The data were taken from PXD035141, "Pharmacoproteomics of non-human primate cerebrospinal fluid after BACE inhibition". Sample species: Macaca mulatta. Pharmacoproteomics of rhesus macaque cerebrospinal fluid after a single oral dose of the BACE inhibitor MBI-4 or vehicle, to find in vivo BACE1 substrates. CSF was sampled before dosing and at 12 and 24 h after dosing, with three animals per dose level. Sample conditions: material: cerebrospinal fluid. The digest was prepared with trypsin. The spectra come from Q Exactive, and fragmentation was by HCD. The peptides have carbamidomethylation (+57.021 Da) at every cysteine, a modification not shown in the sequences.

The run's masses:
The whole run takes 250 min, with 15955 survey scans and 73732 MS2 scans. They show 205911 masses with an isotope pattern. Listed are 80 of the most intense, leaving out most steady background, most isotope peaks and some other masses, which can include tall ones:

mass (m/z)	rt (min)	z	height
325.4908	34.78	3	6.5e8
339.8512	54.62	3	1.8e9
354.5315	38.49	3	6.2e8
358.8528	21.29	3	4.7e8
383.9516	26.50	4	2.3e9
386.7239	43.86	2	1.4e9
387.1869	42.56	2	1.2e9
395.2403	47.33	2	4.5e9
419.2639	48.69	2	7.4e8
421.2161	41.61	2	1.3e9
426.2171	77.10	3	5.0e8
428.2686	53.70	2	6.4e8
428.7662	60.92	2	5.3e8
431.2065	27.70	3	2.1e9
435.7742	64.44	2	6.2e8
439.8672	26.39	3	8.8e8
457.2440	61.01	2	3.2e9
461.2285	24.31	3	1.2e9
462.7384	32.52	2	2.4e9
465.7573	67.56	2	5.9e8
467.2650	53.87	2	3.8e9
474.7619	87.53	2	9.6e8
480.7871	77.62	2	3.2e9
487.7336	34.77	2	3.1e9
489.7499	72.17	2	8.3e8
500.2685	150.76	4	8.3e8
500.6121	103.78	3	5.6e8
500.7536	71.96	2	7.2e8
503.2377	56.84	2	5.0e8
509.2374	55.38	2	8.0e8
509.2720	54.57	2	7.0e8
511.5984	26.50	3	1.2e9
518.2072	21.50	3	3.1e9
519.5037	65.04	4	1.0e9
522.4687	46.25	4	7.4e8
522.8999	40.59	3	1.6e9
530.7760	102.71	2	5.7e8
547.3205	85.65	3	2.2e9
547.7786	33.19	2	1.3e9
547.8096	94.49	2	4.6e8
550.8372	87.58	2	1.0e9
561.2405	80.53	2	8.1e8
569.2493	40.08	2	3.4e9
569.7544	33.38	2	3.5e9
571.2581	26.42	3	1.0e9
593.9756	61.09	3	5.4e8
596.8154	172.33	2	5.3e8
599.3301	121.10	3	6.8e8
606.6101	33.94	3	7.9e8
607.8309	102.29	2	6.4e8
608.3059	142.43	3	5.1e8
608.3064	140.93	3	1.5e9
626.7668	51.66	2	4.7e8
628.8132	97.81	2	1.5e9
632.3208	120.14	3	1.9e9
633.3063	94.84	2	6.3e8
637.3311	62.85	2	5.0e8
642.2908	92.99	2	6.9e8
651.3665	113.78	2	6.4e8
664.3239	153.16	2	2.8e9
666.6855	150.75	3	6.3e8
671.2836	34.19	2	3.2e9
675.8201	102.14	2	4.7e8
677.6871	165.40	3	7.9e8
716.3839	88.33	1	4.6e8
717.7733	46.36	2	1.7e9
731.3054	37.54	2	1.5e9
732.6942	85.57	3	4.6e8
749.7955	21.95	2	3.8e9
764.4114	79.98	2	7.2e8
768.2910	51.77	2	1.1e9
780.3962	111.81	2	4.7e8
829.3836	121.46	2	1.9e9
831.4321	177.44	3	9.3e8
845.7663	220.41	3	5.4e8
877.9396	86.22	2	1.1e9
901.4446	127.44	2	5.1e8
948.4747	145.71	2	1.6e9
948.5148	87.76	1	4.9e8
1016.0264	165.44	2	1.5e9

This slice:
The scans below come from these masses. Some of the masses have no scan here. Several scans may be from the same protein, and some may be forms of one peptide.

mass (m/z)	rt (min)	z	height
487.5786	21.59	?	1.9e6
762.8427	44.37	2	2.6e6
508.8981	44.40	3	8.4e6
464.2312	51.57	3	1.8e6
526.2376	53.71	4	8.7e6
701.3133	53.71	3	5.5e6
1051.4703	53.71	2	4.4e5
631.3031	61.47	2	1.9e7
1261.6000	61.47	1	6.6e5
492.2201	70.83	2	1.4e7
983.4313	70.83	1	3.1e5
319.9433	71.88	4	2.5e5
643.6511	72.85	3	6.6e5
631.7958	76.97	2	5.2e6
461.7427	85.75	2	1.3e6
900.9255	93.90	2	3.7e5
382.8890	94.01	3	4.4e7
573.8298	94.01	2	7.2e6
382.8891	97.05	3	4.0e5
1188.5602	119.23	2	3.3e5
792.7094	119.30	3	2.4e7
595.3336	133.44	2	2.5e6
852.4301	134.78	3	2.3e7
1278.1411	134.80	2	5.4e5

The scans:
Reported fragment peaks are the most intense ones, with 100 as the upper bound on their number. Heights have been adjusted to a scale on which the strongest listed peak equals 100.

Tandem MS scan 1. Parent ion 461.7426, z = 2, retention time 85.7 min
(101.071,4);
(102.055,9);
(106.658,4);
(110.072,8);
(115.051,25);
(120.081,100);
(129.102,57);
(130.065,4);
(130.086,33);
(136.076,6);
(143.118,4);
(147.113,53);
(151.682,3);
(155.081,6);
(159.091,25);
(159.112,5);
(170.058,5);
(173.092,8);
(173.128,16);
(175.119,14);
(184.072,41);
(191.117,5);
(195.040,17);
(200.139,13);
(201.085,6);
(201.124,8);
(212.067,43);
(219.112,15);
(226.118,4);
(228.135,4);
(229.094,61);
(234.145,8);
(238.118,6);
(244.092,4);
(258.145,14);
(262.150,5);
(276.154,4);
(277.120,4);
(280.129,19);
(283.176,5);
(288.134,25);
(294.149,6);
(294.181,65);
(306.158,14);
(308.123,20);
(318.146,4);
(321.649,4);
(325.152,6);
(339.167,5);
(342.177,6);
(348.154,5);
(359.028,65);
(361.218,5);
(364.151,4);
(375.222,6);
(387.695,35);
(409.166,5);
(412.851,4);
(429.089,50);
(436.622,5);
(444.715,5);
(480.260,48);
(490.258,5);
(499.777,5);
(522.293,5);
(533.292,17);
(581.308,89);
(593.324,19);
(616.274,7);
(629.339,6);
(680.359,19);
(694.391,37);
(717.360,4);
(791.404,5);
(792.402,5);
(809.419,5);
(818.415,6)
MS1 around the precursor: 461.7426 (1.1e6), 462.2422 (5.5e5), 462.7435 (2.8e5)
Identified fragments:
147.113	y1+ +K
294.181	y2+ +F
480.260	y3+ +W
581.308	y4+ +T
694.391	y5+ +I
229.094	b2+ +NN
342.177	b3+ +I
129.102	y1-H2O+
130.086	y1-NH3+
791.404	y6-NH3+
212.067	b2-NH3+
325.152	b3-NH3+
200.139	internal-NI-CO
228.135	internal-NI
288.134	internal-TW
120.081	immonium F
159.091	immonium W
Possible identities: {"NNITWFK": "near certain"}
Protein: Complement factor H (CFH, H9H3P6)

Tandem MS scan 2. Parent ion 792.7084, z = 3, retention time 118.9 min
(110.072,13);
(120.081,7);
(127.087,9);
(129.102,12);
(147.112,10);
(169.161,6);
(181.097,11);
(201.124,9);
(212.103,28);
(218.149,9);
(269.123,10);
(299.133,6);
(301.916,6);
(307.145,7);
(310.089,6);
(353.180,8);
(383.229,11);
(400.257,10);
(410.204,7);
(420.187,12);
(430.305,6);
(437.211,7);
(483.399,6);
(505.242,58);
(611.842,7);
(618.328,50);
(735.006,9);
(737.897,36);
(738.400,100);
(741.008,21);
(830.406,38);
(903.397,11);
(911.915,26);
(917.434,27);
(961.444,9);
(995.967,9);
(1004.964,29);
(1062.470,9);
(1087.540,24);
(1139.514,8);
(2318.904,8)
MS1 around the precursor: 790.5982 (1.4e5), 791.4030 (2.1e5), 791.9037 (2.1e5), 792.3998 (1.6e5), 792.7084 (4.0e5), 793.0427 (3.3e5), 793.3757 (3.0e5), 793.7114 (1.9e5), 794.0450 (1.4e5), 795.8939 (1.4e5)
Identified fragments:
147.112	y1+ +K
307.145	y2+ +C
505.242	y4+ +PT
618.328	y5+ +L
830.406	y7+ +PD
917.434	y8+ +S
1087.540	y10+ +GL
911.915	y15++
961.444	y16++ +V
1004.964	y17++ +S
903.397	y15-NH3++
995.967	y17-H2O++
437.211	b5-H2O+
129.102	a2+
201.124	internal-LS
212.103	internal-PN
269.123	internal-GPN
299.133	internal-PNS
110.072	immonium H
120.081	immonium F
Possible identities: {"VGPNSVQCYHFGLSPDLPTCK": "near certain"}
Protein: Complement factor H (CFH, H9H3P6)

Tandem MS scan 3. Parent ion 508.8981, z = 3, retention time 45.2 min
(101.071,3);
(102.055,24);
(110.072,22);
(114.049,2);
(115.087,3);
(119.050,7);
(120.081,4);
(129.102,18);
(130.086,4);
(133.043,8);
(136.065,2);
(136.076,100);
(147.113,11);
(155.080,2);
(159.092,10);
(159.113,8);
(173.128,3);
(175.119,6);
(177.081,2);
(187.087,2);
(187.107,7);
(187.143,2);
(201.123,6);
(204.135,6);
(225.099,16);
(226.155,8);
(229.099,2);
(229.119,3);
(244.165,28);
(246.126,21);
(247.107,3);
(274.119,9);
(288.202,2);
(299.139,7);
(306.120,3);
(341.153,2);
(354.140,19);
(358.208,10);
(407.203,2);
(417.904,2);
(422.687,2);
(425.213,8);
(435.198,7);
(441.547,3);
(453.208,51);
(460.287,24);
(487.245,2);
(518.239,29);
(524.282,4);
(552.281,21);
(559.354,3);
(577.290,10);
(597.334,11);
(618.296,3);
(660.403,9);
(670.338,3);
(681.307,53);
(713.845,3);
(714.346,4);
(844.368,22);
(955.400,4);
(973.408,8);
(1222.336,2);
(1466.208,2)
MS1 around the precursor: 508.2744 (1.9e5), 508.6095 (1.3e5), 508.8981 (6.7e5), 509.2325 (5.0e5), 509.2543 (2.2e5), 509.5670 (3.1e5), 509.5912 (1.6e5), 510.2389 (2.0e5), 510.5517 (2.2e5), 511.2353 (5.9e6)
Identified fragments:
147.113	y1+ +K
244.165	y2+ +P
358.208	y3+ +N
518.239	y4+ +C
341.153	y5++ +Y
422.687	y6++ +Y
973.408	y7+ +E
225.099	b2+ +HS
354.140	b3+ +E
453.208	b4+ +V
552.281	b5+ +V
129.102	y1-H2O+
130.086	y1-NH3+
226.155	y2-H2O+
955.400	y7-H2O+
435.198	b4-H2O+
425.213	a4+
524.282	a5+
201.123	internal-EV-CO
229.119	internal-EV
102.055	immonium E
110.072	immonium H
133.043	immonium C(cam)
136.076	immonium Y
Possible identities: {"HSEVVEYYCNPK": "near certain"}
Protein: Complement factor H (CFH, H9H3P6)

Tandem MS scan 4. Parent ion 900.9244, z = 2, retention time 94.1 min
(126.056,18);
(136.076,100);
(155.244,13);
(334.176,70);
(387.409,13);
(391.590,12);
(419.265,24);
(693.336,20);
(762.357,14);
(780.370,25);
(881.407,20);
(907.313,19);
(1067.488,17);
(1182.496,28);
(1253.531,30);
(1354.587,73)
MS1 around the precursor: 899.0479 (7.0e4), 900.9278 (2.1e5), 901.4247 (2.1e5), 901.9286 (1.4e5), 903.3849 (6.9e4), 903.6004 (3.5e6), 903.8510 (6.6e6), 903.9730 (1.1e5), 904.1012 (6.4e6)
Identified fragments:
693.336	y6+
780.370	y7+ +S
881.407	y8+ +T
1067.488	y10+ +GE
1182.496	y11+ +D
1253.531	y12+ +A
1354.587	y13+ +T
334.176	b3+ +LGY
762.357	y7-H2O+
136.076	immonium Y
Possible identities: {"LGYITADGETSGSITCR": "near certain"}
Protein: Complement factor H (CFH, H9H3P6)

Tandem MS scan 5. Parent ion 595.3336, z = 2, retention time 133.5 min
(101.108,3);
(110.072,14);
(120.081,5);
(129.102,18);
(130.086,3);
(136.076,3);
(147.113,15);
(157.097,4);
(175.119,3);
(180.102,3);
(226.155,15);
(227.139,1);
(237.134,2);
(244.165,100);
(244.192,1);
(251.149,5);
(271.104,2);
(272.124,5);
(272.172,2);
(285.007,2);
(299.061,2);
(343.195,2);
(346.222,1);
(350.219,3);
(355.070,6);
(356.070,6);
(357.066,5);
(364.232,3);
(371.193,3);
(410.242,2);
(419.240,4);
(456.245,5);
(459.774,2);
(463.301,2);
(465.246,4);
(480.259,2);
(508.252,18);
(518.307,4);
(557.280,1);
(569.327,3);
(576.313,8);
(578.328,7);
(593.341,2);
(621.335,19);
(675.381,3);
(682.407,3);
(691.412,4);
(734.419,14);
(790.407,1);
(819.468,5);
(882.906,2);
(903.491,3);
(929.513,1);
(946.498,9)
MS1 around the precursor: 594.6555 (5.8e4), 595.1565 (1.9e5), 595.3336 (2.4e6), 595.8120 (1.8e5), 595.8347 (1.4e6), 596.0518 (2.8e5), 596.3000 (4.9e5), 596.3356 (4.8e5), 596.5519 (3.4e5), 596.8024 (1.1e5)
Identified fragments:
147.113	y1+ +K
244.165	y2+ +P
456.245	y4+ +PD
569.327	y5+ +L
682.407	y6+ +L
819.468	y7+ +H
410.242	y7++
459.774	y8++ +V
157.097	b1+ +(+43.01)-I
272.124	b2+ +D
371.193	b3+ +V
508.252	b4+ +H
621.335	b5+ +L
734.419	b6+ +L
946.498	b8+ +PD
130.086	y1-NH3+
226.155	y2-H2O+
227.139	y2-NH3+
129.102	a1+
343.195	a3+
480.259	a4+
593.341	a5+
237.134	internal-VH
251.149	internal-HL
350.219	internal-VHL
364.232	internal-HLL
463.301	internal-VHLL
465.246	internal-DVHL
101.108	immonium K
110.072	immonium H
Possible identities: {"(+43.01)-IDVHLLPDPK": "very likely"}
Protein: Complement factor H (CFH, H9H3P6)

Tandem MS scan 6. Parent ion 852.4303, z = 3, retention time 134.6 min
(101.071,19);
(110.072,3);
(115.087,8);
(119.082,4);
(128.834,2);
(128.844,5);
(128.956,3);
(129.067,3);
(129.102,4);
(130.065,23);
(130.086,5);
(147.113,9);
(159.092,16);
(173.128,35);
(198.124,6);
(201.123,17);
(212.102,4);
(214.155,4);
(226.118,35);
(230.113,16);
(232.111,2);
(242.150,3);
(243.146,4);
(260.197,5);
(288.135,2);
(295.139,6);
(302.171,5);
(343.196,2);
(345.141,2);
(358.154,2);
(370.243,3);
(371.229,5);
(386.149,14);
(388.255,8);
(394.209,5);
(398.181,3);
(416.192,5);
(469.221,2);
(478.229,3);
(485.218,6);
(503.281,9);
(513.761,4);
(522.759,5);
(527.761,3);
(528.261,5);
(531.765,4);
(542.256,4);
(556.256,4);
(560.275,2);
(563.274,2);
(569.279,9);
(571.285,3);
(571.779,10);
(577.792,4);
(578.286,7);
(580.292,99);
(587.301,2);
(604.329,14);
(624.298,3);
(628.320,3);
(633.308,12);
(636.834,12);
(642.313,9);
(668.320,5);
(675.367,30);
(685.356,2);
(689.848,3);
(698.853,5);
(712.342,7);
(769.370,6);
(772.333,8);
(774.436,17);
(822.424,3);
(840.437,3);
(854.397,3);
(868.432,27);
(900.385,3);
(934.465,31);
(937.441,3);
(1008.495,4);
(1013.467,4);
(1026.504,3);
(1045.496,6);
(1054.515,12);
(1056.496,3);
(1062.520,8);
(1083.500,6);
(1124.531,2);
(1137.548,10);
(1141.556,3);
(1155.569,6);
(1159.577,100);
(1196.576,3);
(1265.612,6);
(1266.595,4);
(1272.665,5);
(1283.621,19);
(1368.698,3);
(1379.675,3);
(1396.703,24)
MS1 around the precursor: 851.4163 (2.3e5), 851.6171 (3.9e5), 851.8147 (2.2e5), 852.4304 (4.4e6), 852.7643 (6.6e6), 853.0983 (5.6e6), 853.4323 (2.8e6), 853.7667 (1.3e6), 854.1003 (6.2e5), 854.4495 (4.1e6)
Identified fragments:
147.113	y1+ +K
260.197	y2+ +L
388.255	y3+ +Q
503.281	y4+ +D
604.329	y5+ +T
675.367	y6+ +A
774.436	y7+ +V
934.465	y8+ +C
1062.520	y9+ +Q
531.765	y9++
1159.577	y10+ +P
580.292	y10++
1272.665	y11+ +L
636.834	y11++
201.123	b2+ +SI
302.171	b3+ +T
712.342	b6+ +CIH
769.370	b7+ +G
868.432	b8+ +V
1054.515	b9+ +W
527.761	b9++
1155.569	b10+ +T
578.286	b10++
1283.621	b11+ +Q
642.313	b11++
1396.703	b12+ +L
698.853	b12++
129.102	y1-H2O+
130.086	y1-NH3+
370.243	y3-H2O+
371.229	y3-NH3+
587.301	y5-NH3+
1045.496	y9-NH3+
522.759	y9-H2O++
571.285	y10-H2O++
571.779	y10-NH3++
628.320	y11-NH3++
1137.548	b10-H2O+
569.279	b10-H2O++
1265.612	b11-H2O+
1266.595	b11-NH3+
633.308	b11-H2O++
1379.675	b12-NH3+
689.848	b12-H2O++
1196.576	b21-NH3++
173.128	a2+
840.437	a8+
198.124	internal-PQ-CO
212.102	internal-TQ-H2O
214.155	internal-QL-CO
226.118	internal-PQ
230.113	internal-TQ
242.150	internal-QL
288.135	internal-WT
343.196	internal-TQL
345.141	internal-TDQ
386.149	internal-PQC
398.181	internal-WTQ-H2O
416.192	internal-WTQ
485.218	internal-PQCV
556.256	internal-PQCVA
101.071	immonium Q
110.072	immonium H
159.092	immonium W
Possible identities: {"SITCIHGVWTQLPQCVATDQLK": "near certain"}
Protein: Complement factor H (CFH, H9H3P6)

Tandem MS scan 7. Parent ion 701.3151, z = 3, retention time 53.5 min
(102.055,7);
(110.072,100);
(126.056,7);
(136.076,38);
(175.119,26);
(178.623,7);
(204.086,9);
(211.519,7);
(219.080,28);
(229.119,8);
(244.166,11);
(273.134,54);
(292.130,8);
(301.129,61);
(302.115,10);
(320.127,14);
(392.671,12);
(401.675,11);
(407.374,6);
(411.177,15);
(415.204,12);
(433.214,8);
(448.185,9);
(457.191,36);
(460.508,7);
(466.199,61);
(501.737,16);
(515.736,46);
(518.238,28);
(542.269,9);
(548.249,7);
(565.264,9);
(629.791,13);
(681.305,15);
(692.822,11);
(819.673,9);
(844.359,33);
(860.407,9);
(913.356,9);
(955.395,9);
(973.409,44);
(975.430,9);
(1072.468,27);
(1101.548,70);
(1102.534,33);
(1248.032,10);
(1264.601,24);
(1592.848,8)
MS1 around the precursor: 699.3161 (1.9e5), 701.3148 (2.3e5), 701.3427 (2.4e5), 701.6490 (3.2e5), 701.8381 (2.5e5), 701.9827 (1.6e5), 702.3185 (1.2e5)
Against scan 3, this peptide measures about 577.25 Da heavier. Shared peaks include that scan's y2+, y4+ and y7+.
Identified fragments:
244.166	y2+ +PK
518.238	y4+ +CN
681.305	y5+ +Y
844.359	y6+ +Y
973.409	y7+ +E
1072.468	y8+ +V
401.675	b6++
466.199	b7++ +E
515.736	b8++ +V
565.264	b9++ +V
629.791	b10++ +E
955.395	y7-H2O+
392.671	b6-H2O++
457.191	b7-H2O++
102.055	a1+
229.119	internal-EV
110.072	immonium H
136.076	immonium Y
Possible identities: {"EEYRHSEVVEYYCNPK": "near certain"}
Protein: Complement factor H (CFH, H9H3P6)

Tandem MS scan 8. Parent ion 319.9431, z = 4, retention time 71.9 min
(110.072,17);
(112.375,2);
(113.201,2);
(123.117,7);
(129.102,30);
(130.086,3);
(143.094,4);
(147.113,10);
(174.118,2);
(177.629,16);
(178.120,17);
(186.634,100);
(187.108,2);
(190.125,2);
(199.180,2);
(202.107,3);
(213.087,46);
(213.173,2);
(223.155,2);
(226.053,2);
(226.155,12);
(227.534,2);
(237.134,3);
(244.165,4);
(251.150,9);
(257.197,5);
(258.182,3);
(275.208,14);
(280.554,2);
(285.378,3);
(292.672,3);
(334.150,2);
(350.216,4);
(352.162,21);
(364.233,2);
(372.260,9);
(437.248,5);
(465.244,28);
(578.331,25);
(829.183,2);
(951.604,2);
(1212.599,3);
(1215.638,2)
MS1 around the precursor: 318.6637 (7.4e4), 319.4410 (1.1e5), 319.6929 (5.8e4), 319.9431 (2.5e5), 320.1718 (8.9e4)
Identified fragments:
147.113	y1+ +K
275.208	y2+ +K
372.260	y3+ +P
186.634	y3++
292.672	y5++ +PD
465.244	b4+
578.331	b5+ +L
129.102	y1-H2O+
130.086	y1-NH3+
257.197	y2-H2O+
258.182	y2-NH3+
178.120	y3-NH3++
437.248	a4+
213.087	internal-PD
223.155	internal-HL-CO
226.155	internal-PK
237.134	internal-VH
251.150	internal-HL
350.216	internal-VHL
352.162	internal-DVH
364.233	internal-HLL
110.072	immonium H
Possible identities: {"IDVHLLPDPKK as its M+2 isotope": "near certain"}
Protein: Complement factor H (CFH, H9H3P6)

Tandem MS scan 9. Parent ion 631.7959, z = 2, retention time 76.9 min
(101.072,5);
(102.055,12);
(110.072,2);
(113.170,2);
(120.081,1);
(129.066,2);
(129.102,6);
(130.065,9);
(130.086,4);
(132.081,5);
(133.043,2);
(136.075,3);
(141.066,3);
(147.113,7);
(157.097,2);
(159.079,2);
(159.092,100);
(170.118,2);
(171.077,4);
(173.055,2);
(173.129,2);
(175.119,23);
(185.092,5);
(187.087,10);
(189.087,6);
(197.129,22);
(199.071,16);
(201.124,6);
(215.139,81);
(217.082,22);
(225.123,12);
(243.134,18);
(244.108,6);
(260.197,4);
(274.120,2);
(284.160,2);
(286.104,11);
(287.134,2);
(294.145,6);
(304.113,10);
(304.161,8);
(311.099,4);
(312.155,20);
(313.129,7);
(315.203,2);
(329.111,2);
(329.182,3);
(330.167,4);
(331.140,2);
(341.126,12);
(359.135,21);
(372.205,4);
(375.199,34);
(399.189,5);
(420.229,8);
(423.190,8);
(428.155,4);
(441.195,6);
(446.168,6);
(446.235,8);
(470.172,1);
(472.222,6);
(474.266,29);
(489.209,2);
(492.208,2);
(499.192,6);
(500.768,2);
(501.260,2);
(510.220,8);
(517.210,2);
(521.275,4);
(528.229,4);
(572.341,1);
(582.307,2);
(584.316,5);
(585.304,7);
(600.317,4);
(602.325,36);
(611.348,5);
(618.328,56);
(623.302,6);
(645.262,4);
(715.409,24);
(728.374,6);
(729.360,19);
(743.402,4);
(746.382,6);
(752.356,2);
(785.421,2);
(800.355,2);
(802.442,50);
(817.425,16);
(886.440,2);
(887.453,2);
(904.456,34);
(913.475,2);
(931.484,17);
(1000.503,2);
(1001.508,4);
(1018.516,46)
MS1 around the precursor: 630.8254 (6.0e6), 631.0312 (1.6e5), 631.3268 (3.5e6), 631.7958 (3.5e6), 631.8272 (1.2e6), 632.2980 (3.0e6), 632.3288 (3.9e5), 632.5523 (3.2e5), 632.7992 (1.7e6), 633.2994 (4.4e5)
Identified fragments:
147.113	y1+ +K
260.197	y2+ +I
420.229	y3+ +C
521.275	y4+ +T
618.328	y5+ +P
746.382	y6+ +Q
817.425	y7+ +A
904.456	y8+ +S
173.055	b2+ +N(+0.98)G
359.135	b3+ +W
446.168	b4+ +S
645.262	b6+ +AQ
129.102	y1-H2O+
130.086	y1-NH3+
600.317	y5-H2O+
728.374	y6-H2O+
729.360	y6-NH3+
886.440	y8-H2O+
341.126	b3-H2O+
428.155	b4-H2O+
499.192	b5-H2O+
331.140	a3+
287.134	internal-SAQ
472.222	internal-PTCI
101.072	immonium Q
133.043	immonium C(cam)
159.092	immonium W
Possible identities: {"N(+0.98)GWSAQPTCIK": "near certain"}
Protein: Complement factor H (CFH, H9H3P6)

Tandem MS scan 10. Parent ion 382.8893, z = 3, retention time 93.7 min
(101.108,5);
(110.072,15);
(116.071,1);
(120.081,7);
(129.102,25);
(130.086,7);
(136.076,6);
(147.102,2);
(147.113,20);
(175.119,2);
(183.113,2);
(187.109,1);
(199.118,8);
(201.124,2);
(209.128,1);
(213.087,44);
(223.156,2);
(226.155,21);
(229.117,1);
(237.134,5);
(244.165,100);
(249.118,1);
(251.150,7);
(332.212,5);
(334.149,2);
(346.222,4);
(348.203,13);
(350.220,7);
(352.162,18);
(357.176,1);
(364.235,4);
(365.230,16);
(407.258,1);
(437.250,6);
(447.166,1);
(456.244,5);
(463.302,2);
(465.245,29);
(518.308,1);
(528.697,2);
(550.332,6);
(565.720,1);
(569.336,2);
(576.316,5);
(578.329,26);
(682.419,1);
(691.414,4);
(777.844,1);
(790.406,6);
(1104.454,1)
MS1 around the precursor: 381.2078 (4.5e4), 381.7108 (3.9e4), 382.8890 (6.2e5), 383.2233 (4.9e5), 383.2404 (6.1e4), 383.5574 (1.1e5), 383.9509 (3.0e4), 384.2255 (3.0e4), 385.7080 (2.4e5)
Against scan 5, the neutral mass is about 43.01 Da lighter. Recurring here: that scan's y1+, y2+, y4+ and y6+. Moved by the same mass: that scan's b2+ to 229.117, b4+ to 465.245, b5+ to 578.329, b6+ to 691.414.
Identified fragments:
147.113	y1+ +K
244.165	y2+ +P
456.244	y4+ +PD
682.419	y6+ +LL
229.117	b2+ +ID
465.245	b4+ +VH
578.329	b5+ +L
691.414	b6+ +L
129.102	y1-H2O+
130.086	y1-NH3+
226.155	y2-H2O+
201.124	a2+
437.250	a4+
550.332	a5+
213.087	internal-PD
223.156	internal-HL-CO
237.134	internal-VH
251.150	internal-HL
350.220	internal-VHL
352.162	internal-DVH
364.235	internal-HLL
463.302	internal-VHLL
101.108	immonium K
110.072	immonium H
Possible identities: {"IDVHLLPDPK": "near certain"}
Protein: Complement factor H (CFH, H9H3P6)

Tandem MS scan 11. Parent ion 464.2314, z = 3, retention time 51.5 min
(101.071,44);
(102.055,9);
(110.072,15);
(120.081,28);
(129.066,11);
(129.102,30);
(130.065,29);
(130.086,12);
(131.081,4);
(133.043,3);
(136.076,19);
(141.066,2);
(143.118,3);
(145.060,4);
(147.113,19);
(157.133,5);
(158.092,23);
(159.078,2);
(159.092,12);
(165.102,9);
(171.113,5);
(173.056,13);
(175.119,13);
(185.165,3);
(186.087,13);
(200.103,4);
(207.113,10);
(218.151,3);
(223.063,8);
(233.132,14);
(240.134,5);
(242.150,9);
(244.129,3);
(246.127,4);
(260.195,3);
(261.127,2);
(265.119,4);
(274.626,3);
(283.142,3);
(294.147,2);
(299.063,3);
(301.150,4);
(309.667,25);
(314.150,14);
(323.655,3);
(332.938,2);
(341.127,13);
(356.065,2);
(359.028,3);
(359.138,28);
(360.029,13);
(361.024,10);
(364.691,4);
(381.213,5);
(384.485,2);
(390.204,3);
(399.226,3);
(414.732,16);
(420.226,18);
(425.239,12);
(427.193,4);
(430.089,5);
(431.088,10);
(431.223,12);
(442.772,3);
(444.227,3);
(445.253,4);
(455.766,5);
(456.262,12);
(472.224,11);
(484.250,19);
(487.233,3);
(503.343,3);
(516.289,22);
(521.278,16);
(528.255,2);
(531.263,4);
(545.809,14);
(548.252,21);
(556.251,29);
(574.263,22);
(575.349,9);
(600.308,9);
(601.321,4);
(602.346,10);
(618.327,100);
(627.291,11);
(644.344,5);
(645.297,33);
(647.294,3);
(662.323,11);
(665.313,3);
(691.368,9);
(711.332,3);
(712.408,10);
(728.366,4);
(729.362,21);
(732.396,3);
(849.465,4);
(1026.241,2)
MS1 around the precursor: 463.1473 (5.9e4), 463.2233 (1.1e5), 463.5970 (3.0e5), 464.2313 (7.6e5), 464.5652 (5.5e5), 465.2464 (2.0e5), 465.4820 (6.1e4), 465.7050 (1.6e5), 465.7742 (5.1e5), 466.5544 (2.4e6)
Against scan 9, the neutral mass is about 128.10 Da heavier. Recurring here: scan 9's y1+, y2+, y3+, y4+ and y5+. Moved by the same mass: that scan's b2+ to 301.150 (b3+ here), b3+ to 487.233 (b4+ here), b4+ to 574.263 (b5+ here).
Identified fragments:
147.113	y1+ +K
260.195	y2+ +I
420.226	y3+ +C
521.278	y4+ +T
618.327	y5+ +P
309.667	y5++
244.129	b2+ +KN(+0.98)
301.150	b3+ +G
487.233	b4+ +W
574.263	b5+ +S
645.297	b6+ +A
129.102	y1-H2O+
130.086	y1-NH3+
600.308	y5-H2O+
728.366	y6-H2O+
729.362	y6-NH3+
364.691	y6-H2O++
283.142	b3-H2O+
556.251	b5-H2O+
627.291	b6-H2O+
314.150	b6-H2O++
427.193	b8-NH3++
359.138	internal-N(+0.98)GW
472.224	internal-PTCI
101.071	immonium Q
133.043	immonium C(cam)
159.092	immonium W
Possible identities: {"KN(+0.98)GWSAQPTCIK": "near certain"}
Protein: Complement factor H (CFH, H9H3P6)

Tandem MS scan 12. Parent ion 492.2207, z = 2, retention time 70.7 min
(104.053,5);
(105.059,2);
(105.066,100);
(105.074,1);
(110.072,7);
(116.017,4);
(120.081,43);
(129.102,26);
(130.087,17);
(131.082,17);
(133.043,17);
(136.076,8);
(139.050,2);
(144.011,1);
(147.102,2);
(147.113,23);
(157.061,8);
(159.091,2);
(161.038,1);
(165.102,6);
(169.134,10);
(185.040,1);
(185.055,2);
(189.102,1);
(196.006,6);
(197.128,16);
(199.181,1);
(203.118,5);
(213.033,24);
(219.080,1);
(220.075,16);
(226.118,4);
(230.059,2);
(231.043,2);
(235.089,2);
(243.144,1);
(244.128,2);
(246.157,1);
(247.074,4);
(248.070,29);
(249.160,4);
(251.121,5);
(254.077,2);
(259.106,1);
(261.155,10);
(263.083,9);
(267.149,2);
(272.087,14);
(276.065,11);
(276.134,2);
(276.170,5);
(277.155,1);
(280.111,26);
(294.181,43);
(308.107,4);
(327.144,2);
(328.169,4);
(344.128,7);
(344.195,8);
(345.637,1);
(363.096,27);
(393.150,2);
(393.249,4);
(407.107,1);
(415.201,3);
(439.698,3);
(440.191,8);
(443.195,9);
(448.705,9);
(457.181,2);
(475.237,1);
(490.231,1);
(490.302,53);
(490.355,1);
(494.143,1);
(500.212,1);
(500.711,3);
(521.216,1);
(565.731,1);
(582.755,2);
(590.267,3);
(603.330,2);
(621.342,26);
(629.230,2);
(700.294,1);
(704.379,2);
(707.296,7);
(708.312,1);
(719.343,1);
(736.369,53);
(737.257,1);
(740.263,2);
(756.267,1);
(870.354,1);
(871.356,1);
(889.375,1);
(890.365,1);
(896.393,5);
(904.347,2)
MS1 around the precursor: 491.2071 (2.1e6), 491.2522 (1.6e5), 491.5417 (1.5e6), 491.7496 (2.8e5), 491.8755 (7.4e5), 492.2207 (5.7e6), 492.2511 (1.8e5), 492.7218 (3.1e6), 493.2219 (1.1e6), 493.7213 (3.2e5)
Identified fragments:
147.113	y1+ +K
294.181	y2+ +F
393.249	y3+ +V
490.302	y4+ +P
621.342	y5+ +M
736.369	y6+ +D
896.393	y7+ +C
448.705	y7++
248.070	b2+ +SC
363.096	b3+ +D
129.102	y1-H2O+
130.087	y1-NH3+
276.170	y2-H2O+
277.155	y2-NH3+
719.343	y6-NH3+
439.698	y7-H2O++
440.191	y7-NH3++
230.059	b2-H2O+
220.075	a2+
169.134	internal-PV-CO
197.128	internal-PV
219.080	internal-DM-CO
247.074	internal-DM
276.065	internal-CD
328.169	internal-MPV
344.128	internal-DMP
344.195	internal-PVF
407.107	internal-CDM
443.195	internal-DMPV
475.237	internal-MPVF
104.053	immonium M
120.081	immonium F
133.043	immonium C(cam)
Possible identities: {"SCDMPVFK": "near certain"}
Protein: Complement factor H (CFH, H9H3P6)

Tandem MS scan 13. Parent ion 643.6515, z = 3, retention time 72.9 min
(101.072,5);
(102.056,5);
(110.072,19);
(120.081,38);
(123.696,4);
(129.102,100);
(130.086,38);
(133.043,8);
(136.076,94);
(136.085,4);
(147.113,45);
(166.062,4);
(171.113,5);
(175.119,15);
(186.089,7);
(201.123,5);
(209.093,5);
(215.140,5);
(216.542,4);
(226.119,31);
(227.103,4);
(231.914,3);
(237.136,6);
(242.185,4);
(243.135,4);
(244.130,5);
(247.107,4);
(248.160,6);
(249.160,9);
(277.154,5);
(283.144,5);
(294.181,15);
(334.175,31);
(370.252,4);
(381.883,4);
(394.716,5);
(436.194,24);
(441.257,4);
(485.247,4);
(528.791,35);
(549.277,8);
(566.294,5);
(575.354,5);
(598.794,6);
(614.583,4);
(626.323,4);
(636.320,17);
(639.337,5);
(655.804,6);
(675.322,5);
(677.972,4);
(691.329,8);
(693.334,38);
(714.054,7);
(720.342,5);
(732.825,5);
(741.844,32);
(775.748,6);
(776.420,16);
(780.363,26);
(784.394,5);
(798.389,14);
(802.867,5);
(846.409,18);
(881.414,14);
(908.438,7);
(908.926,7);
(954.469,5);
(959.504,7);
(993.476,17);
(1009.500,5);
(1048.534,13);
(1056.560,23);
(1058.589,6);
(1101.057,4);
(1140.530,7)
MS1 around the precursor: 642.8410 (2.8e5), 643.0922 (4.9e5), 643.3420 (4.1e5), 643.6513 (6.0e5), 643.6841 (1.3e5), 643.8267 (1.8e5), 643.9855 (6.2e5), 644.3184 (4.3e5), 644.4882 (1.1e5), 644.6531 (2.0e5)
Identified fragments:
147.113	y1+ +K
1009.500	y9+
655.804	y12++ +DGE
691.329	y13++ +A
741.844	y14++ +T
798.389	y15++ +I
908.438	y17++ +GY
171.113	b2+ +LG
334.175	b3+ +Y
129.102	y1-H2O+
130.086	y1-NH3+
102.056	immonium E
133.043	immonium C(cam)
136.076	immonium Y
Possible identities: {"LGYITADGETSGSITCRK": "very likely"}
Protein: Complement factor H (CFH, H9H3P6)

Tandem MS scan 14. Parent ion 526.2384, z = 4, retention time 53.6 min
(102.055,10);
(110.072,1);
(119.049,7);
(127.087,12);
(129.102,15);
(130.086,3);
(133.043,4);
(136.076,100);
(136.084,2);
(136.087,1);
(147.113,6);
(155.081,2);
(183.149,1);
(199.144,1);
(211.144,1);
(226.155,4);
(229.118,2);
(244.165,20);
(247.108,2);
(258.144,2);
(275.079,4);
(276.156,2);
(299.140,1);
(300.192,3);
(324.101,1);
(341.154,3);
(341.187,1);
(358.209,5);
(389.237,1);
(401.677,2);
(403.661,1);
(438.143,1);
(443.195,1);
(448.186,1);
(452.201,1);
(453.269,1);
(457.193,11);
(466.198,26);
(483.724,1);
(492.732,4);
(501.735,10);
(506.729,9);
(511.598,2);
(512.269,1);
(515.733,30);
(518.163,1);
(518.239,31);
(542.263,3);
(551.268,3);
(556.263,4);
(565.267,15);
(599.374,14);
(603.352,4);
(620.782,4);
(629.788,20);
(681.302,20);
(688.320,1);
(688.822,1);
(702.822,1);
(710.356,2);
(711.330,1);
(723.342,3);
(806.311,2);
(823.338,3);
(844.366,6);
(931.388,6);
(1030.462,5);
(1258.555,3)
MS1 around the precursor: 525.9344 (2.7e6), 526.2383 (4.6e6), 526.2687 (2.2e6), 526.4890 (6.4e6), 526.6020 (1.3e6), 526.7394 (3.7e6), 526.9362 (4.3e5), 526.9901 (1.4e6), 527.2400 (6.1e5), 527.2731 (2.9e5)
Same neutral mass as scan 7, at another charge and at about the same time. The peaks in common include scan 7's b7++, b8++, b9++, b10++, y2+, y4+, y5+ and y6+.
Identified fragments:
147.113	y1+ +K
244.165	y2+ +P
358.209	y3+ +N
518.239	y4+ +C
681.302	y5+ +Y
341.154	y5++
844.366	y6+ +Y
401.677	b6++
931.388	b7+ +E
466.198	b7++
1030.462	b8+ +V
515.733	b8++
565.267	b9++ +V
629.788	b10++ +E
129.102	y1-H2O+
130.086	y1-NH3+
226.155	y2-H2O+
457.193	b7-H2O++
506.729	b8-H2O++
556.263	b9-H2O++
620.782	b10-H2O++
102.055	a1+
199.144	internal-VV
229.118	internal-EV
275.079	internal-CN
324.101	internal-YC
438.143	internal-YCN
110.072	immonium H
133.043	immonium C(cam)
136.076	immonium Y
Possible identities: {"EEYRHSEVVEYYCNPK": "near certain"}
Protein: Complement factor H (CFH, H9H3P6)

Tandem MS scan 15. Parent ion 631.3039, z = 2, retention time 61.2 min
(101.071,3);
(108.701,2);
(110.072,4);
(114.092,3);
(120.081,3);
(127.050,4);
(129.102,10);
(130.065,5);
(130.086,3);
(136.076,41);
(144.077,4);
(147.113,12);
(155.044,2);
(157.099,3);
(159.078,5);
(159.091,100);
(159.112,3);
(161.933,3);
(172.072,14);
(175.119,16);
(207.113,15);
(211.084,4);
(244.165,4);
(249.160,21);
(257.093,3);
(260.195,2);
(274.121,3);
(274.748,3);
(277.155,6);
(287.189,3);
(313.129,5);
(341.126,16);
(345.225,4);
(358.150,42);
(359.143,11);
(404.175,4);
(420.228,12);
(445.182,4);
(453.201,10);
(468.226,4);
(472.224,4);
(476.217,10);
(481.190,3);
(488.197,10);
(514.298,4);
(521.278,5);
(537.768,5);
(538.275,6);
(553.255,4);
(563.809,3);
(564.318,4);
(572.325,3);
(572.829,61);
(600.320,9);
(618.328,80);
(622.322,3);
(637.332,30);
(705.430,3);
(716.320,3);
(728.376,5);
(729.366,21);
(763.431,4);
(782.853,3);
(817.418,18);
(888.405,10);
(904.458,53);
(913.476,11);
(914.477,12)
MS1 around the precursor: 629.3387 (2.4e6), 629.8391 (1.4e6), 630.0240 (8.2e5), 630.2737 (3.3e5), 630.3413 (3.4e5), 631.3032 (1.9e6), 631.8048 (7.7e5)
Against scan 9, the neutral mass is about 0.98 Da lighter. The peaks in common include that scan's y1+, y2+, y3+, y4+, y5+, y7+ and y8+. Moved by the same mass: that scan's b2+ to 172.072, b3+ to 358.150, b4+ to 445.182.
Identified fragments:
147.113	y1+ +K
260.195	y2+ +I
420.228	y3+ +C
521.278	y4+ +T
618.328	y5+ +P
817.418	y7+ +AQ
904.458	y8+ +S
172.072	b2+ +NG
358.150	b3+ +W
445.182	b4+ +S
129.102	y1-H2O+
130.086	y1-NH3+
600.320	y5-H2O+
728.376	y6-H2O+
729.366	y6-NH3+
155.044	b2-NH3+
341.126	b3-NH3+
144.077	a2+
159.078	internal-SA
274.121	internal-CI
472.224	internal-PTCI
101.071	immonium Q
159.091	immonium W
Possible identities: {"NGWSAQPTCIK": "near certain"}
Protein: Complement factor H (CFH, H9H3P6)

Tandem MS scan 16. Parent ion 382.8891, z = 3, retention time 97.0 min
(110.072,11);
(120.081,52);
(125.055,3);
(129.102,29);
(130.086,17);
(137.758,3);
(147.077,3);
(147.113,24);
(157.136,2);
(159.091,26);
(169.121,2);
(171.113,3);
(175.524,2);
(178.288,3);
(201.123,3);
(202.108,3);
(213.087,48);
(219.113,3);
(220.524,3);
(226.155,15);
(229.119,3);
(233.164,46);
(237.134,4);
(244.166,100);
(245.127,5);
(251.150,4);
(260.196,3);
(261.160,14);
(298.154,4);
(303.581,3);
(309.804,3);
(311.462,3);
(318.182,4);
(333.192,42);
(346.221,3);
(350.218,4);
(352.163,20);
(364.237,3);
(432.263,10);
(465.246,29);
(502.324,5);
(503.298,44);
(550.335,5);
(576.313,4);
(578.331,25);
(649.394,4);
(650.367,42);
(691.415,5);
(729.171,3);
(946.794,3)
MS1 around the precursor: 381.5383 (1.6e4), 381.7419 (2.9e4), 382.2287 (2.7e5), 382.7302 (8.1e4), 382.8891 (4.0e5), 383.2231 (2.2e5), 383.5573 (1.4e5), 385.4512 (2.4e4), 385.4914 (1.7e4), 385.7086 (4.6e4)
The same precursor as scan 10, but 3 min later. The peaks in common include that scan's b2+, b4+, b5+, b6+, y1+ and y2+.
Identified fragments:
147.113	y1+ +K
244.166	y2+ +P
229.119	b2+ +ID
465.246	b4+ +VH
578.331	b5+ +L
691.415	b6+ +L
129.102	y1-H2O+
130.086	y1-NH3+
226.155	y2-H2O+
201.123	a2+
550.335	a5+
350.218	internal-VHL
352.163	internal-DVH
364.237	internal-HLL
110.072	immonium H
Possible identities: {"IDVHLLPDPK": "near certain"}
Protein: Complement factor H (CFH, H9H3P6)

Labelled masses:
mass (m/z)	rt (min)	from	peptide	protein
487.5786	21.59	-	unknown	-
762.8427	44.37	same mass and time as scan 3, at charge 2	HSEVVEYYCNPK	CFH
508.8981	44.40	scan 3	HSEVVEYYCNPK	CFH
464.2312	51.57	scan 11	KN(+0.98)GWSAQPTCIK	CFH
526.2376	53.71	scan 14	EEYRHSEVVEYYCNPK	CFH
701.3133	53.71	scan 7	EEYRHSEVVEYYCNPK	CFH
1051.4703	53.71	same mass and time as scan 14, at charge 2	EEYRHSEVVEYYCNPK	CFH
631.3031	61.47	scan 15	NGWSAQPTCIK	CFH
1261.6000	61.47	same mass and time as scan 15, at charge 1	NGWSAQPTCIK	CFH
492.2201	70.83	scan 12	SCDMPVFK	CFH
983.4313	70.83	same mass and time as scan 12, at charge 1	SCDMPVFK	CFH
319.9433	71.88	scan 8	IDVHLLPDPKK as its M+2 isotope	CFH
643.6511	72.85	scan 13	LGYITADGETSGSITCRK	CFH
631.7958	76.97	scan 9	N(+0.98)GWSAQPTCIK	CFH
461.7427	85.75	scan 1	NNITWFK	CFH
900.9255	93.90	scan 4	LGYITADGETSGSITCR	CFH
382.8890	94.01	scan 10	IDVHLLPDPK	CFH
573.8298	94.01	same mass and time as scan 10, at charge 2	IDVHLLPDPK	CFH
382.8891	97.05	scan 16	IDVHLLPDPK	CFH
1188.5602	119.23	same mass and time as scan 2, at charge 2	VGPNSVQCYHFGLSPDLPTCK	CFH
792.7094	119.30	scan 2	VGPNSVQCYHFGLSPDLPTCK	CFH
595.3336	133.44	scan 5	(+43.01)-IDVHLLPDPK	CFH
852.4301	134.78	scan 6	SITCIHGVWTQLPQCVATDQLK	CFH
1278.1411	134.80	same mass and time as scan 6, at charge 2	SITCIHGVWTQLPQCVATDQLK	CFH

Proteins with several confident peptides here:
- Scans 1, 2, 3, 4, 5, 6, 7, 8, 9, 10, 11, 12, 13, 14, 15 and 16: 12 peptides of Complement factor H (CFH, H9H3P6). These scans cover residues 479-515, 521-527, 574-584, 604-624, 647-662 and 730-751 of its 1235 residues.